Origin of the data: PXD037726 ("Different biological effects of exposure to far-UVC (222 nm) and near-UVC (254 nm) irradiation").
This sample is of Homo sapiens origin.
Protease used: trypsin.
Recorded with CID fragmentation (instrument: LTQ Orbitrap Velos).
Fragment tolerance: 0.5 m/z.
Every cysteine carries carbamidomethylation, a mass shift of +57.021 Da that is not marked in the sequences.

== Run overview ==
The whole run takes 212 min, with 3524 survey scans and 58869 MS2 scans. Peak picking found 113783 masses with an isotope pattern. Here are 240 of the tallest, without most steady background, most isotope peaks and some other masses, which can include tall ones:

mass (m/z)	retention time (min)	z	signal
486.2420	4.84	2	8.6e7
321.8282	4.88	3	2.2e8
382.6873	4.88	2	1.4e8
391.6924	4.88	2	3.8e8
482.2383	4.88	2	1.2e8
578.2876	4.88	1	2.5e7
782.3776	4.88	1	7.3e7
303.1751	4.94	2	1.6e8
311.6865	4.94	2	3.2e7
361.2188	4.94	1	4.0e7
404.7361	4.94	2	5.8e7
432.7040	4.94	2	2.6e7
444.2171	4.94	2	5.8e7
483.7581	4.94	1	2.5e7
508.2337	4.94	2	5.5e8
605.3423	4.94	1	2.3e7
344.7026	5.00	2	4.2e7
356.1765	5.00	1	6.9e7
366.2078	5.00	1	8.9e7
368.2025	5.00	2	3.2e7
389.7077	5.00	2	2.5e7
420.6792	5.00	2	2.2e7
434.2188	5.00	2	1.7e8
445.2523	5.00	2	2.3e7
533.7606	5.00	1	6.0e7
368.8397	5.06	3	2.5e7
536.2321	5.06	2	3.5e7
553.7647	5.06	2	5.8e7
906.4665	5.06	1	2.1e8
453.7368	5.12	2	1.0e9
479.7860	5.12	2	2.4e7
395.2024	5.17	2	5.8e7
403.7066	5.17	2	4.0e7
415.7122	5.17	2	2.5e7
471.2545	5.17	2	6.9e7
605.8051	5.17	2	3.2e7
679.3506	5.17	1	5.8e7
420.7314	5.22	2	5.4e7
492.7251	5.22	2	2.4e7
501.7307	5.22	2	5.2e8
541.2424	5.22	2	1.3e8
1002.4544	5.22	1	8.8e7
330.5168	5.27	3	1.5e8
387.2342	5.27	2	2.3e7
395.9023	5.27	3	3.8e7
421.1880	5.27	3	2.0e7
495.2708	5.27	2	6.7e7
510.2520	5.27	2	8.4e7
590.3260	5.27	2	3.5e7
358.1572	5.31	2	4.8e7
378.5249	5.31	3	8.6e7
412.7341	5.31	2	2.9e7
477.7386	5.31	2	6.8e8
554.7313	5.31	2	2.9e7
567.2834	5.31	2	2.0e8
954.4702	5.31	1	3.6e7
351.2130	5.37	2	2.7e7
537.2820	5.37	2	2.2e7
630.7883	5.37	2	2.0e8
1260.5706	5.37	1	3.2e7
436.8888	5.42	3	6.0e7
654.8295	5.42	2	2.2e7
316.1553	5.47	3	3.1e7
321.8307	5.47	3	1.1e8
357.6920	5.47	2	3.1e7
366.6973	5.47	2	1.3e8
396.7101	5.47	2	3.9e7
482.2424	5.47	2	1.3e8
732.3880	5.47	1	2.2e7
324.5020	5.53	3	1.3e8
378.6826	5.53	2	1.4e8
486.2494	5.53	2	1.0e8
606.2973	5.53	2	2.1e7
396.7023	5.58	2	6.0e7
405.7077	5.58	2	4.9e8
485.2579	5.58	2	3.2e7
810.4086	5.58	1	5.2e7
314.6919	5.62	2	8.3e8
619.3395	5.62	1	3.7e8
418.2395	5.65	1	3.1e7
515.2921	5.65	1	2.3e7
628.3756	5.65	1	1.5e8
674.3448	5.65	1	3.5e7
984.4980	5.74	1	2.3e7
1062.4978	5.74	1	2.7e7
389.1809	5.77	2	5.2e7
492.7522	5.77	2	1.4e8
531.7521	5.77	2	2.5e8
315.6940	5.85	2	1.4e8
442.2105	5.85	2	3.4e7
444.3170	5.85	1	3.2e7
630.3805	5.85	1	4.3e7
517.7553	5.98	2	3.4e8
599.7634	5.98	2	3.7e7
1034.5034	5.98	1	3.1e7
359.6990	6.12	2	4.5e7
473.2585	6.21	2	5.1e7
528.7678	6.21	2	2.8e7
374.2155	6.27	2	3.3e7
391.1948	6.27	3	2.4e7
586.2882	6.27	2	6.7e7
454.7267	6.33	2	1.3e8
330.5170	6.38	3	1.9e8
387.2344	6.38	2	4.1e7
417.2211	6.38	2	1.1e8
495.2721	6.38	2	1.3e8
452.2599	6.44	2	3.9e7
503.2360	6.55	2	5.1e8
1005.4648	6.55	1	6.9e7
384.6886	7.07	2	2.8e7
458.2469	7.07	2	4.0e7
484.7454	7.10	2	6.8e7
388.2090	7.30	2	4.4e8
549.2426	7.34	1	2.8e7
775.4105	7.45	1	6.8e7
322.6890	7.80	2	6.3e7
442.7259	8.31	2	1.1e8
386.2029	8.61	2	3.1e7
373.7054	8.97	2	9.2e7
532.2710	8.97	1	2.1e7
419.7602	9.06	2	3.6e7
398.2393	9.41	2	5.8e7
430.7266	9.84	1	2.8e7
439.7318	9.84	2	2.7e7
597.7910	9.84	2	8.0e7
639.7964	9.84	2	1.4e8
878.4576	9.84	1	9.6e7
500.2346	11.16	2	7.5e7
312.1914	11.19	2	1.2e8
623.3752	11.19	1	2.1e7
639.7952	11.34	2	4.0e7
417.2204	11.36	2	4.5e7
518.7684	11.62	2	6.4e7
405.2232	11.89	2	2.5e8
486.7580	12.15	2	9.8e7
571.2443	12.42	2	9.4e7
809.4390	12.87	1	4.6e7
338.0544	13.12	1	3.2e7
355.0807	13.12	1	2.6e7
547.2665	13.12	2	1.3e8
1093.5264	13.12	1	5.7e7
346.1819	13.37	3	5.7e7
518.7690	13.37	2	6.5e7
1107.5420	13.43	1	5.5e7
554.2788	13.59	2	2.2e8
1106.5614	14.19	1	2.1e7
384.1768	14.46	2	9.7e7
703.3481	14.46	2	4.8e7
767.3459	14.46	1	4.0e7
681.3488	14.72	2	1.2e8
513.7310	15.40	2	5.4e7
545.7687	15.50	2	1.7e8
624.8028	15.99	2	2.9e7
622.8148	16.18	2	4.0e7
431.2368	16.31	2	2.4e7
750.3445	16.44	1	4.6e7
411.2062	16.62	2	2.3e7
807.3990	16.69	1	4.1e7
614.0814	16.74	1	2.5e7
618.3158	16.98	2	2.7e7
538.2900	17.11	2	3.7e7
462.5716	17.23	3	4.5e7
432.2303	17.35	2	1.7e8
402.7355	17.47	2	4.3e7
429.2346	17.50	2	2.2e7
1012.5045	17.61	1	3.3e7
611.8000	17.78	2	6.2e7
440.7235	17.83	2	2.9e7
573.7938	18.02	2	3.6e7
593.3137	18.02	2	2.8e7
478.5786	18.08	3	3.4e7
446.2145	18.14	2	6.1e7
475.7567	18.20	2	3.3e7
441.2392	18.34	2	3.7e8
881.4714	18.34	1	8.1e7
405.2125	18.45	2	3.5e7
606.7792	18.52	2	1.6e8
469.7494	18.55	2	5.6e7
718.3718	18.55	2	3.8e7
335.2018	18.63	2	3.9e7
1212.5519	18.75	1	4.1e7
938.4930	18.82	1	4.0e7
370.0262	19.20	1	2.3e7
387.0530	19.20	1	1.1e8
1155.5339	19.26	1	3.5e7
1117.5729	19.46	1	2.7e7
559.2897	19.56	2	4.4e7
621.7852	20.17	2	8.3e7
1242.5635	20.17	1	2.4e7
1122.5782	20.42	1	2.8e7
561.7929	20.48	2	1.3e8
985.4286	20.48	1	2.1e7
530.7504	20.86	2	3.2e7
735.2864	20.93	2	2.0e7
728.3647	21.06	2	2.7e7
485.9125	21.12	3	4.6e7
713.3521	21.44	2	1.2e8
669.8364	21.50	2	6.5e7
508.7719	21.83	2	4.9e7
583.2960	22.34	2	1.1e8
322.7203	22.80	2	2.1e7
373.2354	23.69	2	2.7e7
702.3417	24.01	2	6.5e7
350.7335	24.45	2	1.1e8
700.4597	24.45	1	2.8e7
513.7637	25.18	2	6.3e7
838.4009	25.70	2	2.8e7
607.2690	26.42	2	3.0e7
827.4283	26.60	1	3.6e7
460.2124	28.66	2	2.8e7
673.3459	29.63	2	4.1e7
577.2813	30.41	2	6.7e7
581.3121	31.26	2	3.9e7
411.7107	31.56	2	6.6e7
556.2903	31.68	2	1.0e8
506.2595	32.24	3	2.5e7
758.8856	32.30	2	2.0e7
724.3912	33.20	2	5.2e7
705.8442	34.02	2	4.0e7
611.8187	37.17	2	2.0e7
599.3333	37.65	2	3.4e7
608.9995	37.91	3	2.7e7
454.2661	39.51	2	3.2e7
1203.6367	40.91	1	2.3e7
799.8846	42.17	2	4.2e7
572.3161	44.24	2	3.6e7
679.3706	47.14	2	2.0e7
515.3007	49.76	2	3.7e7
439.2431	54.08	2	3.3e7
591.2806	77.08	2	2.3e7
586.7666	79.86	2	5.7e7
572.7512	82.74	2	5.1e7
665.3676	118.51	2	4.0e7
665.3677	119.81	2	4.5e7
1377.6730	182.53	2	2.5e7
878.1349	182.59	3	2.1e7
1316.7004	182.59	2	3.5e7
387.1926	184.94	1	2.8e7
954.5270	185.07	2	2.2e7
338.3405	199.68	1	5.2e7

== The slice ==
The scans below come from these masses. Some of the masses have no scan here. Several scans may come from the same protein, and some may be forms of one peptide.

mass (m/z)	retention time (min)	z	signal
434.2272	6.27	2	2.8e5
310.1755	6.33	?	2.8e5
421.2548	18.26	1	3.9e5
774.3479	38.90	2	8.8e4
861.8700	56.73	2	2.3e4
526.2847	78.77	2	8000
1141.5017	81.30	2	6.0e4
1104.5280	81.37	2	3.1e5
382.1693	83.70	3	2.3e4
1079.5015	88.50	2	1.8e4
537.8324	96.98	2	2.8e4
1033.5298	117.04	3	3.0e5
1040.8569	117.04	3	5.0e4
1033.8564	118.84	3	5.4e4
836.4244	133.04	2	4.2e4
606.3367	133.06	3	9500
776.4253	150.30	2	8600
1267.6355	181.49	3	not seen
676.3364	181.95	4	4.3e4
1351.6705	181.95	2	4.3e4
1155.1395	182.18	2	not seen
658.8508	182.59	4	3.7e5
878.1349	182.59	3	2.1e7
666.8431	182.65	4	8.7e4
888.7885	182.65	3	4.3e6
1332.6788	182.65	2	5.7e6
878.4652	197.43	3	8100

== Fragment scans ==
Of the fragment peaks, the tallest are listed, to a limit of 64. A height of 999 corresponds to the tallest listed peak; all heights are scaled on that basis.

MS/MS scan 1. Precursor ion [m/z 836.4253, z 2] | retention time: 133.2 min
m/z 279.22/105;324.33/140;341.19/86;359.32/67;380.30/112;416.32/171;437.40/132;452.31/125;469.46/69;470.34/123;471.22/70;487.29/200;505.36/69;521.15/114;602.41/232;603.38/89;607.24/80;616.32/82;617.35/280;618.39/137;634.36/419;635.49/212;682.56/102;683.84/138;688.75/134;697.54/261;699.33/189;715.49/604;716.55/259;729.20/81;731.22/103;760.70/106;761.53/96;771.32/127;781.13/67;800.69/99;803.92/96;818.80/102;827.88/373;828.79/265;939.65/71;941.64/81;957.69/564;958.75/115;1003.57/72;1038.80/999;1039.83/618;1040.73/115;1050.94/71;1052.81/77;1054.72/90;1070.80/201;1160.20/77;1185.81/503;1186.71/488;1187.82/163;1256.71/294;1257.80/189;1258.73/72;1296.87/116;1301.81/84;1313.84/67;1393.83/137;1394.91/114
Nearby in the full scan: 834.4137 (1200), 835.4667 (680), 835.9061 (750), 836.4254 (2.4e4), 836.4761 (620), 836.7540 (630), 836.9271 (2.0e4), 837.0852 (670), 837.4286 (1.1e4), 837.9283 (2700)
Suggested sequence: CPTQFPLILWHPY [confident]
Protein: Protein Niban 2 (NIBAN2, Q96TA1)
Identified fragments: y2 279.22, b3-H2O 341.19, b3 359.32, y3 416.32, b4-H2O 469.46, b4-NH3 470.34, b4 487.29, y4 602.41, y4 13C 603.38, b5-H2O 616.32, b5-NH3 617.35, b5-NH3 13C 618.39, b5 634.36, b5 13C 635.49, y5-H2O or b11(2+) 697.54, y5 715.49, y5 13C 716.55, prec-H2O(2+) 827.88, b8-H2O 939.65, y7 941.64, b8 957.69, b8 13C 958.75, y8 1038.80, y8 13C 1039.83, b9-H2O 1052.81, b9 1070.80, y9 1185.81, b10 1256.71, b10 13C 1257.80, y10 1313.84, b11 1393.83, b11 13C 1394.91

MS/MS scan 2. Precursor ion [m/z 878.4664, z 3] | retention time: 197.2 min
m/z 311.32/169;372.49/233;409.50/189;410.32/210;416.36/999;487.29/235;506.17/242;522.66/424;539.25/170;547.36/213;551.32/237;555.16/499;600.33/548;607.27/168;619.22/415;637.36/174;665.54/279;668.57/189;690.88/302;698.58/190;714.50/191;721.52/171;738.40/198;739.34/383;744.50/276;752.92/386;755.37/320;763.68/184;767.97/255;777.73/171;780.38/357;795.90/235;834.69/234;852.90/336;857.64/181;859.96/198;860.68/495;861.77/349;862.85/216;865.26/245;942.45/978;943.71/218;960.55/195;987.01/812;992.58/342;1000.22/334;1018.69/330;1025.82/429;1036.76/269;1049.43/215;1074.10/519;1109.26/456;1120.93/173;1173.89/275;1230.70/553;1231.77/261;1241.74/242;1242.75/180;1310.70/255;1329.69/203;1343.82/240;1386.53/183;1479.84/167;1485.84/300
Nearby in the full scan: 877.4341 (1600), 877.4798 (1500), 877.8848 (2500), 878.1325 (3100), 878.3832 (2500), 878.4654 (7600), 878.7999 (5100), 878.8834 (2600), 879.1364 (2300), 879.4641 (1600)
Suggested sequence: YCVQLSQIQGLIGSVEEQ[Deamidated]LAQLR [likely]
Protein: Keratin, type I cytoskeletal 17 (KRT17, Q04695) (or a close relative), if the peptide is right
Identified fragments: y3 416.36, y4 487.29, b4 551.32, y5 600.33, y17(2+) 942.45, b8 992.58, b19(2+) 1074.10, b21(2+) 1173.89, y11 1230.70, y11 13C 1231.77, y12 1343.82

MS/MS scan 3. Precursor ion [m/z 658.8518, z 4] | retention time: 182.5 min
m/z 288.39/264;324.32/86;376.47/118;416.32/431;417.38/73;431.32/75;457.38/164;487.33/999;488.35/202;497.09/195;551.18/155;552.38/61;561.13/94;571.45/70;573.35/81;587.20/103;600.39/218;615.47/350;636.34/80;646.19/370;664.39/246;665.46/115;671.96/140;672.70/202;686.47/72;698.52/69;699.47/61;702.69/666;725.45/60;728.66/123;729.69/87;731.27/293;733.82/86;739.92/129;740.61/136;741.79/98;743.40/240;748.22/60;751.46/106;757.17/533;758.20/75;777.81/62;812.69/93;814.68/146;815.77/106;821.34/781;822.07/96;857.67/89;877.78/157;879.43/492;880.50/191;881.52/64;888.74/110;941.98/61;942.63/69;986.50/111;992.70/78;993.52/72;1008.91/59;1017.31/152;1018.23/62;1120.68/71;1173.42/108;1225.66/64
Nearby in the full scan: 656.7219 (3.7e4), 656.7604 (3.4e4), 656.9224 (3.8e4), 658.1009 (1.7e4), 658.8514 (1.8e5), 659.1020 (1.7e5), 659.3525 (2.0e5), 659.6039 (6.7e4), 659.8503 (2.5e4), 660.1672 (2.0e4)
Suggested sequence: YCVQLSQIQGLIGSVEEQLAQLR [confident]
Protein: Keratin, type I cytoskeletal 17 (KRT17, Q04695) (or a close relative)
Identified fragments: y3 416.32, y3 13C 417.38, y4 487.33, y4 13C 488.35, b4 551.18, y5 600.39, y11(2+) 615.47, a5 636.34, b11(2+) 646.19, b5 664.39, b5 13C 665.46, y12(2+) 671.96, b12(2+) 702.69, y13(2+) 728.66, b6 751.46, y14(2+) 757.17, y15(2+) 821.34, y16(2+) 877.78, b7 879.43, b7 13C 880.50, b16(2+) 888.74, y8 986.50, b8 992.70, b18(2+) 1017.31, b9 1120.68, b21(2+) 1173.42

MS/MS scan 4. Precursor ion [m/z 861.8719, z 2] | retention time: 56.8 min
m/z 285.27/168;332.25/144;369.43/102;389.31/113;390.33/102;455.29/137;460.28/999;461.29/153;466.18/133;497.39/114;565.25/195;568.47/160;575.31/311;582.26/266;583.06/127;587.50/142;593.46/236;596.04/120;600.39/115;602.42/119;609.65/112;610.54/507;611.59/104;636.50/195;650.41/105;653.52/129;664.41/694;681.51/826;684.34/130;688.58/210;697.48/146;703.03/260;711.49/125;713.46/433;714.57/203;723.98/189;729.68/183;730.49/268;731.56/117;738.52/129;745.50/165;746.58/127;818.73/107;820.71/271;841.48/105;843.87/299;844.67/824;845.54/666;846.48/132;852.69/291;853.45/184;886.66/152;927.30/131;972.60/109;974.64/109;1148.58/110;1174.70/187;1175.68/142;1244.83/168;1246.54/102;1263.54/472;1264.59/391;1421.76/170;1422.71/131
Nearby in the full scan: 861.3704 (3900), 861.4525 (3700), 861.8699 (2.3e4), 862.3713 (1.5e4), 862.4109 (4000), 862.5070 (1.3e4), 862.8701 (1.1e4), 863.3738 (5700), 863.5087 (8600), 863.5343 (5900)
Suggested sequence: WDSCDSLNGLDPSEK [confident]
Protein: Epidermal growth factor receptor kinase substrate 8-like protein 1 (EPS8L1, Q8TE68)
Identified fragments: b3 389.31, y4 460.28, y4 13C 461.29, y5 575.31, b5 664.41, y6 688.58, y13(2+) 711.49, y7 745.50, y8-H2O 841.48, y9 972.60, b10 1148.58, y11 1174.70, y11 13C 1175.68, b11-NH3 1246.54, b11 1263.54, b11 13C 1264.59, y13 1421.76, y13 13C 1422.71

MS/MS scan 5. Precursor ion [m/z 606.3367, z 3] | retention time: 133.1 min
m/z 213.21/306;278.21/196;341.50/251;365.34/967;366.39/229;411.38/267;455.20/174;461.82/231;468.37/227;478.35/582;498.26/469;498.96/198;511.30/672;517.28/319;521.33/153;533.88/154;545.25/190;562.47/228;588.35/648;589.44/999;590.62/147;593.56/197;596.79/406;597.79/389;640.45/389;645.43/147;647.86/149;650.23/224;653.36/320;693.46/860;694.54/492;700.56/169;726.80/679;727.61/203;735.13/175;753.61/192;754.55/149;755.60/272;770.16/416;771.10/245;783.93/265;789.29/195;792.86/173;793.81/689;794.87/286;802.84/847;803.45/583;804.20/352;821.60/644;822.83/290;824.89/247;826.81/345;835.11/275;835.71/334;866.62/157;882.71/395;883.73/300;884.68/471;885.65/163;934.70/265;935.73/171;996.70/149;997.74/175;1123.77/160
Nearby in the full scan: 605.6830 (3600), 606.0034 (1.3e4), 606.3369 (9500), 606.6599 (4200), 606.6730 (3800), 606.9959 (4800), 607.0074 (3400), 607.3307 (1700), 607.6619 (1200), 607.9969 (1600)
Suggested sequence: VLQGLEIELQSQLSMK at M+1 [probable]
Protein: Keratin, type I cytoskeletal 16 (KRT16, P08779) (or a close relative)
Identified fragments: b2 213.21, y2 278.21, b3 341.50, y3 365.34, y3 13C 366.39, y7(2+) 411.38, y4 478.35, b9(2+) 498.26, b5 511.30, b10(2+) 562.47, b6 640.45, y11(2+) 653.36, y6 693.46, y6 13C 694.54, b13(2+) 726.80, b7 753.61, b14(2+) 770.16, y14(2+) 802.84, y7 821.60, b15-H2O(2+) 826.81, b15(2+) 835.71, b8 882.71, y8 934.70, y8 13C 935.73, b10 1123.77

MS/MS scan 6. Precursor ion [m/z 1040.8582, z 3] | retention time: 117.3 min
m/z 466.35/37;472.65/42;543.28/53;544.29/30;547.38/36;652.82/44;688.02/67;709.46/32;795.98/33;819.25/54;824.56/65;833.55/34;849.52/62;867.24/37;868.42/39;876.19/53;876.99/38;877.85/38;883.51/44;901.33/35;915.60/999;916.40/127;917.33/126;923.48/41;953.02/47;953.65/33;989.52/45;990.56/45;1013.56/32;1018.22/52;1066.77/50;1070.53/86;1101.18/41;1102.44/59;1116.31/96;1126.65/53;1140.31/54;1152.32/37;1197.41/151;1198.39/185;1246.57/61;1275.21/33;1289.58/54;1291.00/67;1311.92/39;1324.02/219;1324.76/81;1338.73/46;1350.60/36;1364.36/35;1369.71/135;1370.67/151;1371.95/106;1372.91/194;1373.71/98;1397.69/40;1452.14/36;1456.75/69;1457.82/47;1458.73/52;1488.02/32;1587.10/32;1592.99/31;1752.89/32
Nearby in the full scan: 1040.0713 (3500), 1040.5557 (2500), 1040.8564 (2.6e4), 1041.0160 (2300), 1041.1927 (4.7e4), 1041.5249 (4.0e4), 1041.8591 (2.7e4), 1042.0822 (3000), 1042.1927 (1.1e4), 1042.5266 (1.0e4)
Suggested sequence: YTLPPGVDPTQVSSSLSPEGTLTVEAPMPK with a sodium ion in place of a proton (+21.982 Da) (unlocalised) [possible]
Protein: Heat shock protein beta-1 (HSPB1, P04792), if the peptide is right
Identified fragments: y5 543.28, y18(2+) 915.60, b19(2+) 989.52, b20(2+) 1018.22, b22-H2O(2+) 1116.31, y11-NH3 1126.65, y23(2+) 1197.41, y24(2+) 1246.57, y25(2+) 1275.21, y26(2+) 1324.02, y13 1369.71, y27(2+) 1371.95, y14 1456.75, y14 13C 1457.82

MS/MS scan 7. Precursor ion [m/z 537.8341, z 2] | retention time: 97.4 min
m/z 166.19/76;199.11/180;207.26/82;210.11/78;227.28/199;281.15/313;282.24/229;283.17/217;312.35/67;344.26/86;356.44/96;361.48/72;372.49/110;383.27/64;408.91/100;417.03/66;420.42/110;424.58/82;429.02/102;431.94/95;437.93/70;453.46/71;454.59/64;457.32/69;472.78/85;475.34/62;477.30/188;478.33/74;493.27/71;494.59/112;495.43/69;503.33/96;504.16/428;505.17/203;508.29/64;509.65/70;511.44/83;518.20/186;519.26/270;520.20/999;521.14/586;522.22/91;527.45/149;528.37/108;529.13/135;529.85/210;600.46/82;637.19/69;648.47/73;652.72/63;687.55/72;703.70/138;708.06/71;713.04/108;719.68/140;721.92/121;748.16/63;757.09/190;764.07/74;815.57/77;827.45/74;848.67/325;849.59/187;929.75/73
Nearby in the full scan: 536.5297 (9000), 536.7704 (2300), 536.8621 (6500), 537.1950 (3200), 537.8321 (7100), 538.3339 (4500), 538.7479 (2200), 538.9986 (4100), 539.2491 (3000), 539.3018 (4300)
Suggested sequence: LLEFQLALK [unlikely]
Protein: Stress-induced-phosphoprotein 1 (STIP1, P31948), if the peptide is right
Identified fragments: b2 227.28, b3 356.44, a4 475.34, b4 503.33, prec-H2O(2+) 529.13, y6 719.68, b7 815.57, y7 848.67, y7 13C 849.59

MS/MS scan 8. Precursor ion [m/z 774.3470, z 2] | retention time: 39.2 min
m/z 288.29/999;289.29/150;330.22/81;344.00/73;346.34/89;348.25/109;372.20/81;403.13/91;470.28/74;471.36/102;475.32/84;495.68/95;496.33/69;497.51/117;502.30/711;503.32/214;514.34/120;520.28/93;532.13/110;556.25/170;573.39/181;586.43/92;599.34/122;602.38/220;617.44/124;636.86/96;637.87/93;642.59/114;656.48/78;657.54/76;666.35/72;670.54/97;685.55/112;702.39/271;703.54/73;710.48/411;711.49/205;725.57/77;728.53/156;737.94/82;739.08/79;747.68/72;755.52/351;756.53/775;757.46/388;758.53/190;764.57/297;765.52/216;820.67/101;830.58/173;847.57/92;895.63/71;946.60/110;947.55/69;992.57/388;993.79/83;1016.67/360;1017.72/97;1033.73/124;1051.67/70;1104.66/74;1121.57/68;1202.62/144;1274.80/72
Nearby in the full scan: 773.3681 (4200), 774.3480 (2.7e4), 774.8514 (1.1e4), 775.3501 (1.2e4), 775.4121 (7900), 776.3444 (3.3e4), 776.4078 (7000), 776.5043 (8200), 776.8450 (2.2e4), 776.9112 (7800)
Suggested sequence: CLEEWQEAGVNGR [confident]
Protein: NACHT, LRR and PYD domains-containing protein 10 (NLRP10, Q86W26)
Identified fragments: y3 346.34, b3 403.13, y5 502.30, y5 13C 503.32, b4-H2O 514.34, b4 532.13, y6 573.39, y12-H2O(2+) or y7-NH3 685.55, y7 702.39, y7 13C 703.54, y8 830.58, y9 1016.67, y9 13C 1017.72, b10 1202.62, y11 1274.80

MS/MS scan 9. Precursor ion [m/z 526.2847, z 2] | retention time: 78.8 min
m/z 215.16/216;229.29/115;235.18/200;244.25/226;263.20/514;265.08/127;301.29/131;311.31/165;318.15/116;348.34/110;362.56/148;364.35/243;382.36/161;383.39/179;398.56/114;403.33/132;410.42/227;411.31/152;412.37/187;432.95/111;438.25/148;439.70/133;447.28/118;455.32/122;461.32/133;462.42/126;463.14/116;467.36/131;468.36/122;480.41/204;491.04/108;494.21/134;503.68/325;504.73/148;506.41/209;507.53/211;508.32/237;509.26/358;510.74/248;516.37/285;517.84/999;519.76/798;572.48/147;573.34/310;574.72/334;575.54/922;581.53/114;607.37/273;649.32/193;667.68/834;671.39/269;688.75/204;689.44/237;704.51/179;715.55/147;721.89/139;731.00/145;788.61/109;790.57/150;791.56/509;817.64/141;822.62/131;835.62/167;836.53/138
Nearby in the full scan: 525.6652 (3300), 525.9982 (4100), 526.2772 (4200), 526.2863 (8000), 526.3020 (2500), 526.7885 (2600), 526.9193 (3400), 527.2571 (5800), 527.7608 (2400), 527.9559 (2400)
Suggested sequence: AYIMGLLDR [probable]
Protein: Striatin-interacting protein 2 (STRIP2, Q9ULQ0)
Identified fragments: b2 235.18, b3 348.34, y3 403.33, b4-H2O 461.32, y8(2+) 491.04, y4 516.37, y5 573.34, b6 649.32, y6 704.51, y7 817.64

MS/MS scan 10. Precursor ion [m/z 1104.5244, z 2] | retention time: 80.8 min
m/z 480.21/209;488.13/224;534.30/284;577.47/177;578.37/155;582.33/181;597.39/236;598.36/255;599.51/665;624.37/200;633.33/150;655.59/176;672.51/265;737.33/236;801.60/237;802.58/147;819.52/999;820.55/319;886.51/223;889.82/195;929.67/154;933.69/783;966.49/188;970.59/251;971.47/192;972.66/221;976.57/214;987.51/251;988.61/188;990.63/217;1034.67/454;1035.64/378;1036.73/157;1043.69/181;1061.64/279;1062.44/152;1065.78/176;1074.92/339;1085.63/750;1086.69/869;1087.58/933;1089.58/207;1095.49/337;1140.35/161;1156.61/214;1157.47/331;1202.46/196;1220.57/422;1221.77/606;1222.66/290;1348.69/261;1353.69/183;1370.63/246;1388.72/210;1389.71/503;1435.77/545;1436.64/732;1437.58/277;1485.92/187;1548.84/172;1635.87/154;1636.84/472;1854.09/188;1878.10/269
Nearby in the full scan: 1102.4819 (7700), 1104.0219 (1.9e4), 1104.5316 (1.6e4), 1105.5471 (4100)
Suggested sequence: QLNSESLSQWTNPSTMANAK at M+1 [possible]; alternatively Q[Deamidated]LNSESLSQWTNPSTMANAK [unlikely]; alternatively QLN[Deamidated]SESLSQWTNPSTMANAK [unlikely]
Protein: Serpin B5 (SERPINB5, P36952)
Identified fragments, assuming the first: y5 534.30, y8 819.52, y8 13C 820.55, y9 933.69, b9-NH3 970.59, b9-NH3 13C 971.47, b9 987.51, b9 13C 988.61, y10 1034.67, y10 13C 1035.64, prec-H2O(2+) 1095.49, b10-NH3 1156.61, y11 1220.57, y12 1348.69, b12-H2O 1370.63, b12 1388.72, y13 1435.77, b13 1485.92, y14 1548.84, y15 1635.87

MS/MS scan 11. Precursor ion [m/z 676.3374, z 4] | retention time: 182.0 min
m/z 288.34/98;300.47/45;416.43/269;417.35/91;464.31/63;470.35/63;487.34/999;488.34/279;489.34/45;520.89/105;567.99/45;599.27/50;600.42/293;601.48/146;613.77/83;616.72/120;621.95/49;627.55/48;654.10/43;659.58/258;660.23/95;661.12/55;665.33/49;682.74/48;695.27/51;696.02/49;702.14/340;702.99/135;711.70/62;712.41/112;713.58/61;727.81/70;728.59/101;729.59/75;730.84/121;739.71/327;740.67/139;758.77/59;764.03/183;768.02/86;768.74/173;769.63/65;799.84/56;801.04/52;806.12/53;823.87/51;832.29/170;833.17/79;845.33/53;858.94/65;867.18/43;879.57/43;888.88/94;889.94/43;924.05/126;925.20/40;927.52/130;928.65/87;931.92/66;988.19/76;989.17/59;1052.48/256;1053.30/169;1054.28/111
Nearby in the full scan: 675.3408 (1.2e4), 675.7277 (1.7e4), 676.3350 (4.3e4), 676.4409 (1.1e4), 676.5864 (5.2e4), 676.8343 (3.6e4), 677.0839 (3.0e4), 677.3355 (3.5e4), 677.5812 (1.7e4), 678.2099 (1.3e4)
Suggested sequence: YCM[Oxidation]QLSQIQGLIGSVEEQLAQLR plus a sodium ion in place of a proton (+21.982 Da), site not determined [probable]
Protein: Keratin, type I cytoskeletal 16 (KRT16, P08779) (or a close relative)
Identified fragments: y2 288.34, y3 416.43, y3 13C 417.35, y4-NH3 470.35, y4 487.34, y4 13C 488.34, b8(2+) 520.89, b4 599.27, y5 600.42, y5 13C 601.48, b5 712.41, b5 13C 713.58, y6 728.59, y13(2+) 739.71, y14(2+) 768.02, y15(2+) 832.29, y7 879.57, y16(2+) 888.88, b7 927.52, b7 13C 928.65

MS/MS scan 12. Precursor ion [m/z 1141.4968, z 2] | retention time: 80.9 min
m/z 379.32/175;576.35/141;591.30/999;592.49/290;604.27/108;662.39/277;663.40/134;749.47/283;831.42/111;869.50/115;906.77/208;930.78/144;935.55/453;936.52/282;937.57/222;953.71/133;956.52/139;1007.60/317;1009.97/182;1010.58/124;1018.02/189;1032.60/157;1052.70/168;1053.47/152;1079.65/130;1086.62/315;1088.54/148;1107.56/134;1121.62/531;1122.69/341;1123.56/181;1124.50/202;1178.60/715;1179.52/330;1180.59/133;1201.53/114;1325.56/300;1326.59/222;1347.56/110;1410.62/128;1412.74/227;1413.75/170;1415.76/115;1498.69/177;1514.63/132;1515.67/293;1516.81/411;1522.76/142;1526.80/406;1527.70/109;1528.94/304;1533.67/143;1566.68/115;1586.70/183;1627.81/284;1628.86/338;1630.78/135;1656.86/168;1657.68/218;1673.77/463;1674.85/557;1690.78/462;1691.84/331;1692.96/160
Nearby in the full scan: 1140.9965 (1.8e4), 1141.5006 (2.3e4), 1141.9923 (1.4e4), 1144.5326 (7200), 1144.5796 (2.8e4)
Suggested sequence: YVNN[Deamidated]YTNSFGGEWSAPDTMK [unlikely]; alternatively YVNNYTN[Deamidated]SFGGEWSAPDTMK [unlikely]; alternatively YVN[Deamidated]NYTNSFGGEWSAPDTMK [unlikely]
The peaks do not settle the modification site.
Protein: Tripartite motif-containing protein 29 (TRIM29, Q14134)
Identified fragments, assuming the first: y3 379.32, y5 591.30, y5 13C 592.49, y6 662.39, y6 13C 663.40, y7 749.47, y8 935.55, y8 13C 936.52, y17(2+) 953.71, y18(2+) 1010.58, b9-H2O 1086.62, y10 1121.62, y10 13C 1122.69, y11 1178.60, y11 13C 1179.52, b11-NH3 1201.53, y12 1325.56, y12 13C 1326.59, b12 1347.56, y13 1412.74, y13 13C 1413.75, b13-H2O 1515.67, y14 1526.80, y14 13C 1527.70, b13 1533.67, y15 1627.81, y15 13C 1628.86, b15-H2O 1673.77

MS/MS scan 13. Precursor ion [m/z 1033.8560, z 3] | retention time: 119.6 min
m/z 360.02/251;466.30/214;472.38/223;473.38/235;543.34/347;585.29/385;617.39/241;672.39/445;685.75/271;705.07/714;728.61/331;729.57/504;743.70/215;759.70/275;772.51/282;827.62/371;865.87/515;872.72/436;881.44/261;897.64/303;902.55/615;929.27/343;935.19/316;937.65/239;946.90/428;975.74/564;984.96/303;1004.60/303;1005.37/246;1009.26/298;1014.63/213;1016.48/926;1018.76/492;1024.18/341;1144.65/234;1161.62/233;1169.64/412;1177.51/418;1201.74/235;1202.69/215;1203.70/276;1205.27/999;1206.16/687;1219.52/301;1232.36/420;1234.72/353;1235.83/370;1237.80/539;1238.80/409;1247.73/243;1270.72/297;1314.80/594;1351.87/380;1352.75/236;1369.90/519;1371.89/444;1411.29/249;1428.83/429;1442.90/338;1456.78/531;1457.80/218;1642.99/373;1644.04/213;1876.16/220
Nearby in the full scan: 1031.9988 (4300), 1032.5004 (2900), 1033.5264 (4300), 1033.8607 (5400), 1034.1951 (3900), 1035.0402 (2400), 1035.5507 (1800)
Suggested sequence: YTLPPGVDPTQVSSSLSPEGTLTVEAPMPK at M+1 [unlikely]; alternatively YTLPPGVDPTQ[Deamidated]VSSSLSPEGTLTVEAPMPK [unlikely]
A deamidated peptide is hard to tell from a heavier isotope of the unmodified one.
Protein: Heat shock protein beta-1 (HSPB1, P04792), if the peptide is right
Identified fragments, assuming the first: y4 472.38, y5 543.34, y6 672.39, y13(2+) 685.75, b7 728.61, b17(2+) 865.87, y17(2+) or y8 872.72, b11 1169.64, b24-H2O(2+) 1205.27, y24(2+) 1235.83, y13 1369.90, b14 1442.90, y14 1456.78, y14 13C 1457.80, b16 1642.99, b16 13C 1644.04

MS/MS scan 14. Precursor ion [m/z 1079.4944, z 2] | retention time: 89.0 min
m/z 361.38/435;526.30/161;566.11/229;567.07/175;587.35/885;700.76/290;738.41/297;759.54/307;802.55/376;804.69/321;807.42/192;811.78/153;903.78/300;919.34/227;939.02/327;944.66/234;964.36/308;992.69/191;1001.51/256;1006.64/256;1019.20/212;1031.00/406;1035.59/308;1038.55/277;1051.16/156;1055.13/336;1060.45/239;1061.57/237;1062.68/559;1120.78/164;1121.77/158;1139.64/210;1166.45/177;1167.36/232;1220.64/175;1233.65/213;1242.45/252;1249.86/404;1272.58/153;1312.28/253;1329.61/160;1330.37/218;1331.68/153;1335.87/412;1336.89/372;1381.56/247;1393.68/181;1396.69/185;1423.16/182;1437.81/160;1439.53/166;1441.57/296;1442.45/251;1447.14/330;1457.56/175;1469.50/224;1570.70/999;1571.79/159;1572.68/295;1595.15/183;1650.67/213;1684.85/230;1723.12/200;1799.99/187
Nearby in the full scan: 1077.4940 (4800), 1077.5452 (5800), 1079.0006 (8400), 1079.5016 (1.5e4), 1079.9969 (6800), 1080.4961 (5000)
Suggested sequence: CEM[Oxidation]EQQSQEYQ[Deamidated]ILLDVK [likely]; alternatively CEM[Oxidation]EQQSQ[Deamidated]EYQILLDVK [unlikely]
The peaks do not settle the modification site.
Protein: Keratin, type I cytoskeletal 16 (KRT16, P08779) (or a close relative)
Identified fragments, assuming the first: y3 361.38, y5 587.35, y6 700.76, y8 992.69, y9 1121.77, b9 1166.45, y10 1249.86, b10 1329.61, y11 1336.89, b11-NH3 1441.57, b11-NH3 13C 1442.45, b12 1571.79, b13 1684.85

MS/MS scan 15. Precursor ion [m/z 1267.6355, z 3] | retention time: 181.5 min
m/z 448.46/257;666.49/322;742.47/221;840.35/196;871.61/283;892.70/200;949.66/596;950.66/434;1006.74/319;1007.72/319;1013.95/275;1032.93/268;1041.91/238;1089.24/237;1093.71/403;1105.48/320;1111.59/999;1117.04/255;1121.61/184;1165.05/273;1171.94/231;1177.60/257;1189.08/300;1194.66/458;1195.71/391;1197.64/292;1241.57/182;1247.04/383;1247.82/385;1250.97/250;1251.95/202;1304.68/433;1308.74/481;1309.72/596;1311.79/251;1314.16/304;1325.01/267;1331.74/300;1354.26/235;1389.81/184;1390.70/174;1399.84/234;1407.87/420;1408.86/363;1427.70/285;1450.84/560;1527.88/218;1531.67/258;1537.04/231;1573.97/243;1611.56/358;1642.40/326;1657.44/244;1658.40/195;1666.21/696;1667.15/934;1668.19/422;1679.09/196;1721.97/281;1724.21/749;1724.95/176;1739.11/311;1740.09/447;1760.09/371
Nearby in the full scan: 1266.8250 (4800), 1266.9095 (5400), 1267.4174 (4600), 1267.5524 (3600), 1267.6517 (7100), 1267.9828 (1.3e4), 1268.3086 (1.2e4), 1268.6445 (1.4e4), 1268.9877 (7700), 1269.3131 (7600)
Suggested sequence: GNIADPSSPELLHFLFGPLQM[Oxidation]IVNTSGGPEFASSVR [probable]
Protein: Epidermal growth factor receptor kinase substrate 8-like protein 1 (EPS8L1, Q8TE68)
Identified fragments: y4 448.46, y6 666.49, b8 742.47, y8 892.70, y9 949.66, y9 13C 950.66, y10 1006.74, y11 1093.71, y12 1194.66, y12 13C 1195.71, b22(2+) 1197.64, y13 1308.74, b13 1331.74, y14-H2O or b26-NH3(2+) 1389.81, y14 1407.87, y14 13C 1408.86, y29(2+) or b15-H2O 1573.97, y31(2+) 1666.21, b16-NH3 1721.97, b16 1739.11

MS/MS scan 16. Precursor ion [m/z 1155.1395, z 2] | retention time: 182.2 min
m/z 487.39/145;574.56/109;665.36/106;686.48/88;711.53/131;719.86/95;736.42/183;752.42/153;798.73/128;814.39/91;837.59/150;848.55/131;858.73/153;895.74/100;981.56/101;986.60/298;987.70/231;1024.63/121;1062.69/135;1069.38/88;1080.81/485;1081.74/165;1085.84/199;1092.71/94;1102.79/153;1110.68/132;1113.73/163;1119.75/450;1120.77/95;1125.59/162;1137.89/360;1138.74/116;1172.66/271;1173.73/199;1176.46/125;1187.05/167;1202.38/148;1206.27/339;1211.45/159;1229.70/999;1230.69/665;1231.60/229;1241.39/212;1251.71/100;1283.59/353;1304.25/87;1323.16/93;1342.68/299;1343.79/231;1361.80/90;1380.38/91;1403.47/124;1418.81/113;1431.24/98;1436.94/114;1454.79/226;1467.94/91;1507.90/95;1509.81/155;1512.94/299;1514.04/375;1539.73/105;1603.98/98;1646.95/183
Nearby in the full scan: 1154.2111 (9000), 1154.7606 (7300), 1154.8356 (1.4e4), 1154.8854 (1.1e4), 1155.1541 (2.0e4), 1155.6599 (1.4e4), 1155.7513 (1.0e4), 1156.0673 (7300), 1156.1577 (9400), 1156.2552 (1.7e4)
Suggested sequence: VQLSQIQGLIGSVEEQLAQLR [likely]
Protein: Keratin, type I cytoskeletal 17 (KRT17, Q04695) (or a close relative), if the peptide is right
Identified fragments: y4 487.39, y6-NH3 711.53, b8-NH3 837.59, y8 986.60, y8 13C 987.70, b10-H2O 1062.69, b10 1080.81, b10 13C 1081.74, y9 1085.84, b11-H2O 1119.75, b11-H2O 13C 1120.77, b11 1137.89, b11 13C 1138.74, y10 1172.66, y10 13C 1173.73, y11 1229.70, y11 13C 1230.69, y12 1342.68, y12 13C 1343.79, y14 1512.94

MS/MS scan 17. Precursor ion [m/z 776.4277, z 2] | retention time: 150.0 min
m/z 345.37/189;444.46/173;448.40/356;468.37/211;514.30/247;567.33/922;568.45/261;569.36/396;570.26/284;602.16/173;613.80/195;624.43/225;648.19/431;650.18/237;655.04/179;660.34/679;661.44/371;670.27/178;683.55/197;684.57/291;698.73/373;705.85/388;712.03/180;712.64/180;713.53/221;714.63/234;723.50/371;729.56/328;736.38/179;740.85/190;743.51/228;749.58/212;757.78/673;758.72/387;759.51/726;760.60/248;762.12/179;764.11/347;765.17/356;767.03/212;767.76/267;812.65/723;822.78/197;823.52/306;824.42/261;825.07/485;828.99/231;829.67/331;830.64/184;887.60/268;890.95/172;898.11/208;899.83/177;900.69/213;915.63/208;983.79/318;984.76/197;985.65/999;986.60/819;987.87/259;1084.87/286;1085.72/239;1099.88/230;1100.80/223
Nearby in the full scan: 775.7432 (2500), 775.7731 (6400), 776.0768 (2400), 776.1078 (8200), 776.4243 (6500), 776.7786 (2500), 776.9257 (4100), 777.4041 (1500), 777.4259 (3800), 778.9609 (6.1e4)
Suggested sequence: EQDPPLLDSLLRR [probable]
Protein: Probable G-protein coupled receptor 179 (GPR179, Q6PRD1)
Identified fragments: y3 444.46, b5 567.33, b5 13C 568.45, y11(2+) 648.19, y12(2+) 712.03, y6 759.51, y6 13C 760.60, prec-H2O(2+) 767.76, y8 985.65

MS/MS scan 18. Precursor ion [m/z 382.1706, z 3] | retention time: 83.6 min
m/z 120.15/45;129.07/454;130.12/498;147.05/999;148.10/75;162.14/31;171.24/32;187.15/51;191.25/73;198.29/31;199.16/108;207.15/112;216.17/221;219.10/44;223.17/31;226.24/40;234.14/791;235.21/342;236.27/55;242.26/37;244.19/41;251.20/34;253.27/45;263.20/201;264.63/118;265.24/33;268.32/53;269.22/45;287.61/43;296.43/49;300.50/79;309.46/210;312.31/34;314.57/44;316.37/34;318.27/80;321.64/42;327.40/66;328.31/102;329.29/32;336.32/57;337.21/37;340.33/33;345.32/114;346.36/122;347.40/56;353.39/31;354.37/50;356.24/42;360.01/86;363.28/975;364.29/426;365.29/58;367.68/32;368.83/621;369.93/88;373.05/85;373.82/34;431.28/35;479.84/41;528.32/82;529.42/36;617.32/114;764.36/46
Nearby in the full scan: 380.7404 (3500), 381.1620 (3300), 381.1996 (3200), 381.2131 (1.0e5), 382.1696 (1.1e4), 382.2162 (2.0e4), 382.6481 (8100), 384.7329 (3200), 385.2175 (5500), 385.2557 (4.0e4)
Suggested sequence: DAEDWFFSK [confident]
Protein: Keratin, type I cytoskeletal 17 (KRT17, Q04695) (or a close relative)
Identified fragments: imm(F) 120.15, y1-H2O 129.07, y1-NH3 130.12, y1 147.05, b2 187.15, b4-H2O(2+) 207.15, b4(2+) or y2-H2O 216.17, y2 234.14, y4(2+) 264.63, b5(2+) 309.46, b4 431.28, y7(2+) 479.84, y4 528.32, y4 13C 529.42, b5 617.32, b6 764.36

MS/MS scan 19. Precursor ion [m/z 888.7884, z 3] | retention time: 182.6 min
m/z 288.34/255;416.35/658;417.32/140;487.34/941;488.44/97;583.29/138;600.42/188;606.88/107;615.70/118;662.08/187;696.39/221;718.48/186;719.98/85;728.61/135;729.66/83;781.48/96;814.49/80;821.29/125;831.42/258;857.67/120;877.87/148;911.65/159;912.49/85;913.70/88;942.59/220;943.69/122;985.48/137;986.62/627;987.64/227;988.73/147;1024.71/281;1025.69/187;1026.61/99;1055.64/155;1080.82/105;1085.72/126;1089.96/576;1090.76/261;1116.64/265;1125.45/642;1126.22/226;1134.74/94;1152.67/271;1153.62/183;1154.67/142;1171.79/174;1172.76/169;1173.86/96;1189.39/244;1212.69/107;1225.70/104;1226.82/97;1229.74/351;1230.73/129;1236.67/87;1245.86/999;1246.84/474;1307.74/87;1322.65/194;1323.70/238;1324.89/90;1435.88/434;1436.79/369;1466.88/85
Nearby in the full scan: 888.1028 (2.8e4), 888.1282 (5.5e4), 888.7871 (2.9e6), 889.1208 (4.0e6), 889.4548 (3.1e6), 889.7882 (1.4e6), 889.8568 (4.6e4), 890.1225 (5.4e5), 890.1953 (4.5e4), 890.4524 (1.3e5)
Compared with scan 11, this peptide measures about 37.98 Da lighter. Recurring here: that scan's y2, y3, y4 and y5.
Suggested sequence: YCMQLSQIQGLIGSVEEQLAQLR [confident]
Protein: Keratin, type I cytoskeletal 16 (KRT16, P08779) (or a close relative)
Identified fragments: y2 288.34, y3 416.35, y3 13C 417.32, y4 487.34, y4 13C 488.44, b4 583.29, y5 600.42, y11(2+) 615.70, b11(2+) 662.08, b5 696.39, b12(2+) 718.48, y6 or y13(2+) 728.61, b14-H2O(2+) 781.48, y15(2+) 821.29, y7 857.67, y16(2+) 877.87, y8 986.62, y8 13C 987.64, b19-H2O(2+) 1080.82, y9 1085.72, b19(2+) 1089.96, b20(2+) 1125.45, b9 1152.67, b9 13C 1153.62, y10 1172.76, y10 13C 1173.86, b21(2+) 1189.39, y11-NH3 1212.69, y11 1229.74, y11 13C 1230.73, b22-H2O(2+) 1236.67, b22(2+) 1245.86, b11 1322.65, b12 1435.88, b12 13C 1436.79

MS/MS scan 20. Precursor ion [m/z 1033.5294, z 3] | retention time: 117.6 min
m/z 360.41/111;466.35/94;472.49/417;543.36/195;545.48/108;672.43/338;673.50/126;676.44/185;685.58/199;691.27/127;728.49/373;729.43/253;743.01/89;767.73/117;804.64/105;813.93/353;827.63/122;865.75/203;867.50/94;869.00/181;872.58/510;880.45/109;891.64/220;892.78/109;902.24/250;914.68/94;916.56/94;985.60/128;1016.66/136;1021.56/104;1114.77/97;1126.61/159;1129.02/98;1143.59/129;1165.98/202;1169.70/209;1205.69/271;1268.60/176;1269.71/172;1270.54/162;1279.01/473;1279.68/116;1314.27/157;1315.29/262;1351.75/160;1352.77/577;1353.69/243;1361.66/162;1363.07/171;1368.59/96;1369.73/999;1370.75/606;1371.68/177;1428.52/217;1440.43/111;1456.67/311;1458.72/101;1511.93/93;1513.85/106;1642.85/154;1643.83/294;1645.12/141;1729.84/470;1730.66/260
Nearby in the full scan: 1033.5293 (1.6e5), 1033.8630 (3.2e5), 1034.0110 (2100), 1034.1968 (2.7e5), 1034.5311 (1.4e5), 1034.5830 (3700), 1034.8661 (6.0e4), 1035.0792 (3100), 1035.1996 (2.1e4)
Suggested sequence: YTLPPGVDPTQVSSSLSPEGTLTVEAPMPK [probable]
Protein: Heat shock protein beta-1 (HSPB1, P04792)
Identified fragments: y4 472.49, y5 543.36, y6 672.43, y6 13C 673.50, y13(2+) 685.58, b7 728.49, b17(2+) 865.75, y8 872.58, y9 985.60, y11-NH3 1126.61, y22(2+) 1129.02, y11 1143.59, b11 1169.70, b12 1268.60, b12 13C 1269.71, b25(2+) 1279.01, b26(2+) 1314.27, y13-H2O 1351.75, y27(2+) 1361.66, b27(2+) 1363.07, y13 1369.73, y13 13C 1370.75, b28(2+) 1428.52, y14 1456.67, b16 1642.85, b17 1729.84, b17 13C 1730.66

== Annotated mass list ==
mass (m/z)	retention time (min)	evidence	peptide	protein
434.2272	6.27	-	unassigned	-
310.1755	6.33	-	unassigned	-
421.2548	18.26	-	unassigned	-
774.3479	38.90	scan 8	CLEEWQEAGVNGR	NLRP10
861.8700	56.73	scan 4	WDSCDSLNGLDPSEK	EPS8L1
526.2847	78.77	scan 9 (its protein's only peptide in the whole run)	AYIMGLLDR	STRIP2 (rests on one peptide)
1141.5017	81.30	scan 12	YVNN[Deamidated]YTNSFGGEWSAPDTMK (site uncertain)	TRIM29
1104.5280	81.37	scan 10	QLNSESLSQWTNPSTMANAK at M+1 (modification uncertain)	SERPINB5
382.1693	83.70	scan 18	DAEDWFFSK	KRT17 (or a close relative)
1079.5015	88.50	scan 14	CEM[Oxidation]EQQSQEYQ[Deamidated]ILLDVK (site uncertain)	KRT16 (or a close relative)
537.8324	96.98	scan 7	LLEFQLALK (only a guess)	STIP1, if the peptide is right
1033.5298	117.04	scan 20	YTLPPGVDPTQVSSSLSPEGTLTVEAPMPK	HSPB1
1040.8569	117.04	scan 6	YTLPPGVDPTQVSSSLSPEGTLTVEAPMPK + a sodium ion in place of a proton (+21.982 Da) (site open) (only a guess)	HSPB1, if the peptide is right
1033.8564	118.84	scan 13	YTLPPGVDPTQVSSSLSPEGTLTVEAPMPK at M+1 (only a guess)	HSPB1, if the peptide is right
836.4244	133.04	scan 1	CPTQFPLILWHPY	NIBAN2
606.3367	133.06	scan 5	VLQGLEIELQSQLSMK at M+1	KRT16 (or a close relative)
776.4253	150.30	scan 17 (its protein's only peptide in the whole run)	EQDPPLLDSLLRR	GPR179 (rests on one peptide)
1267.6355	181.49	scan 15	GNIADPSSPELLHFLFGPLQM[Oxidation]IVNTSGGPEFASSVR	EPS8L1
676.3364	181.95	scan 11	YCM[Oxidation]QLSQIQGLIGSVEEQLAQLR with a sodium ion in place of a proton (+21.982 Da) (unlocalised)	KRT16 (or a close relative)
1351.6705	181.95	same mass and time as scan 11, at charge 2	YCM[Oxidation]QLSQIQGLIGSVEEQLAQLR with a sodium ion in place of a proton (+21.982 Da); the site is not settled	KRT16 (or a close relative)
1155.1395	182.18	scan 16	VQLSQIQGLIGSVEEQLAQLR (uncertain)	KRT17 (or a close relative), if the peptide is right
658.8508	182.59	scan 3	YCVQLSQIQGLIGSVEEQLAQLR	KRT17 (or a close relative)
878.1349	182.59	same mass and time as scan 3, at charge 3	YCVQLSQIQGLIGSVEEQLAQLR	KRT17 (or a close relative)
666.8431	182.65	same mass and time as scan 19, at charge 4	YCMQLSQIQGLIGSVEEQLAQLR	KRT16 (or a close relative)
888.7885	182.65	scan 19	YCMQLSQIQGLIGSVEEQLAQLR	KRT16 (or a close relative)
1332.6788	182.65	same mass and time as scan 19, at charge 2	YCMQLSQIQGLIGSVEEQLAQLR	KRT16 (or a close relative)
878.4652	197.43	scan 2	YCVQLSQIQGLIGSVEEQ[Deamidated]LAQLR (uncertain)	KRT17 (or a close relative), if the peptide is right

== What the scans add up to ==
- Scans 3 and 18: 2 peptides of Keratin, type I cytoskeletal 17 (KRT17, Q04695). These scans cover residues 270-278 and 335-357 of its 432 residues. Scans 2 and 16 may belong here too.
- Scans 4 and 15: 2 peptides of Epidermal growth factor receptor kinase substrate 8-like protein 1 (EPS8L1, Q8TE68). These scans cover residues 335-370 and 578-592 of its 723 residues.
- Scans 5, 11, 14 and 19: 3 peptides of Keratin, type I cytoskeletal 16 (KRT16, P08779). These scans cover residues 339-354 and 368-407 of its 473 residues.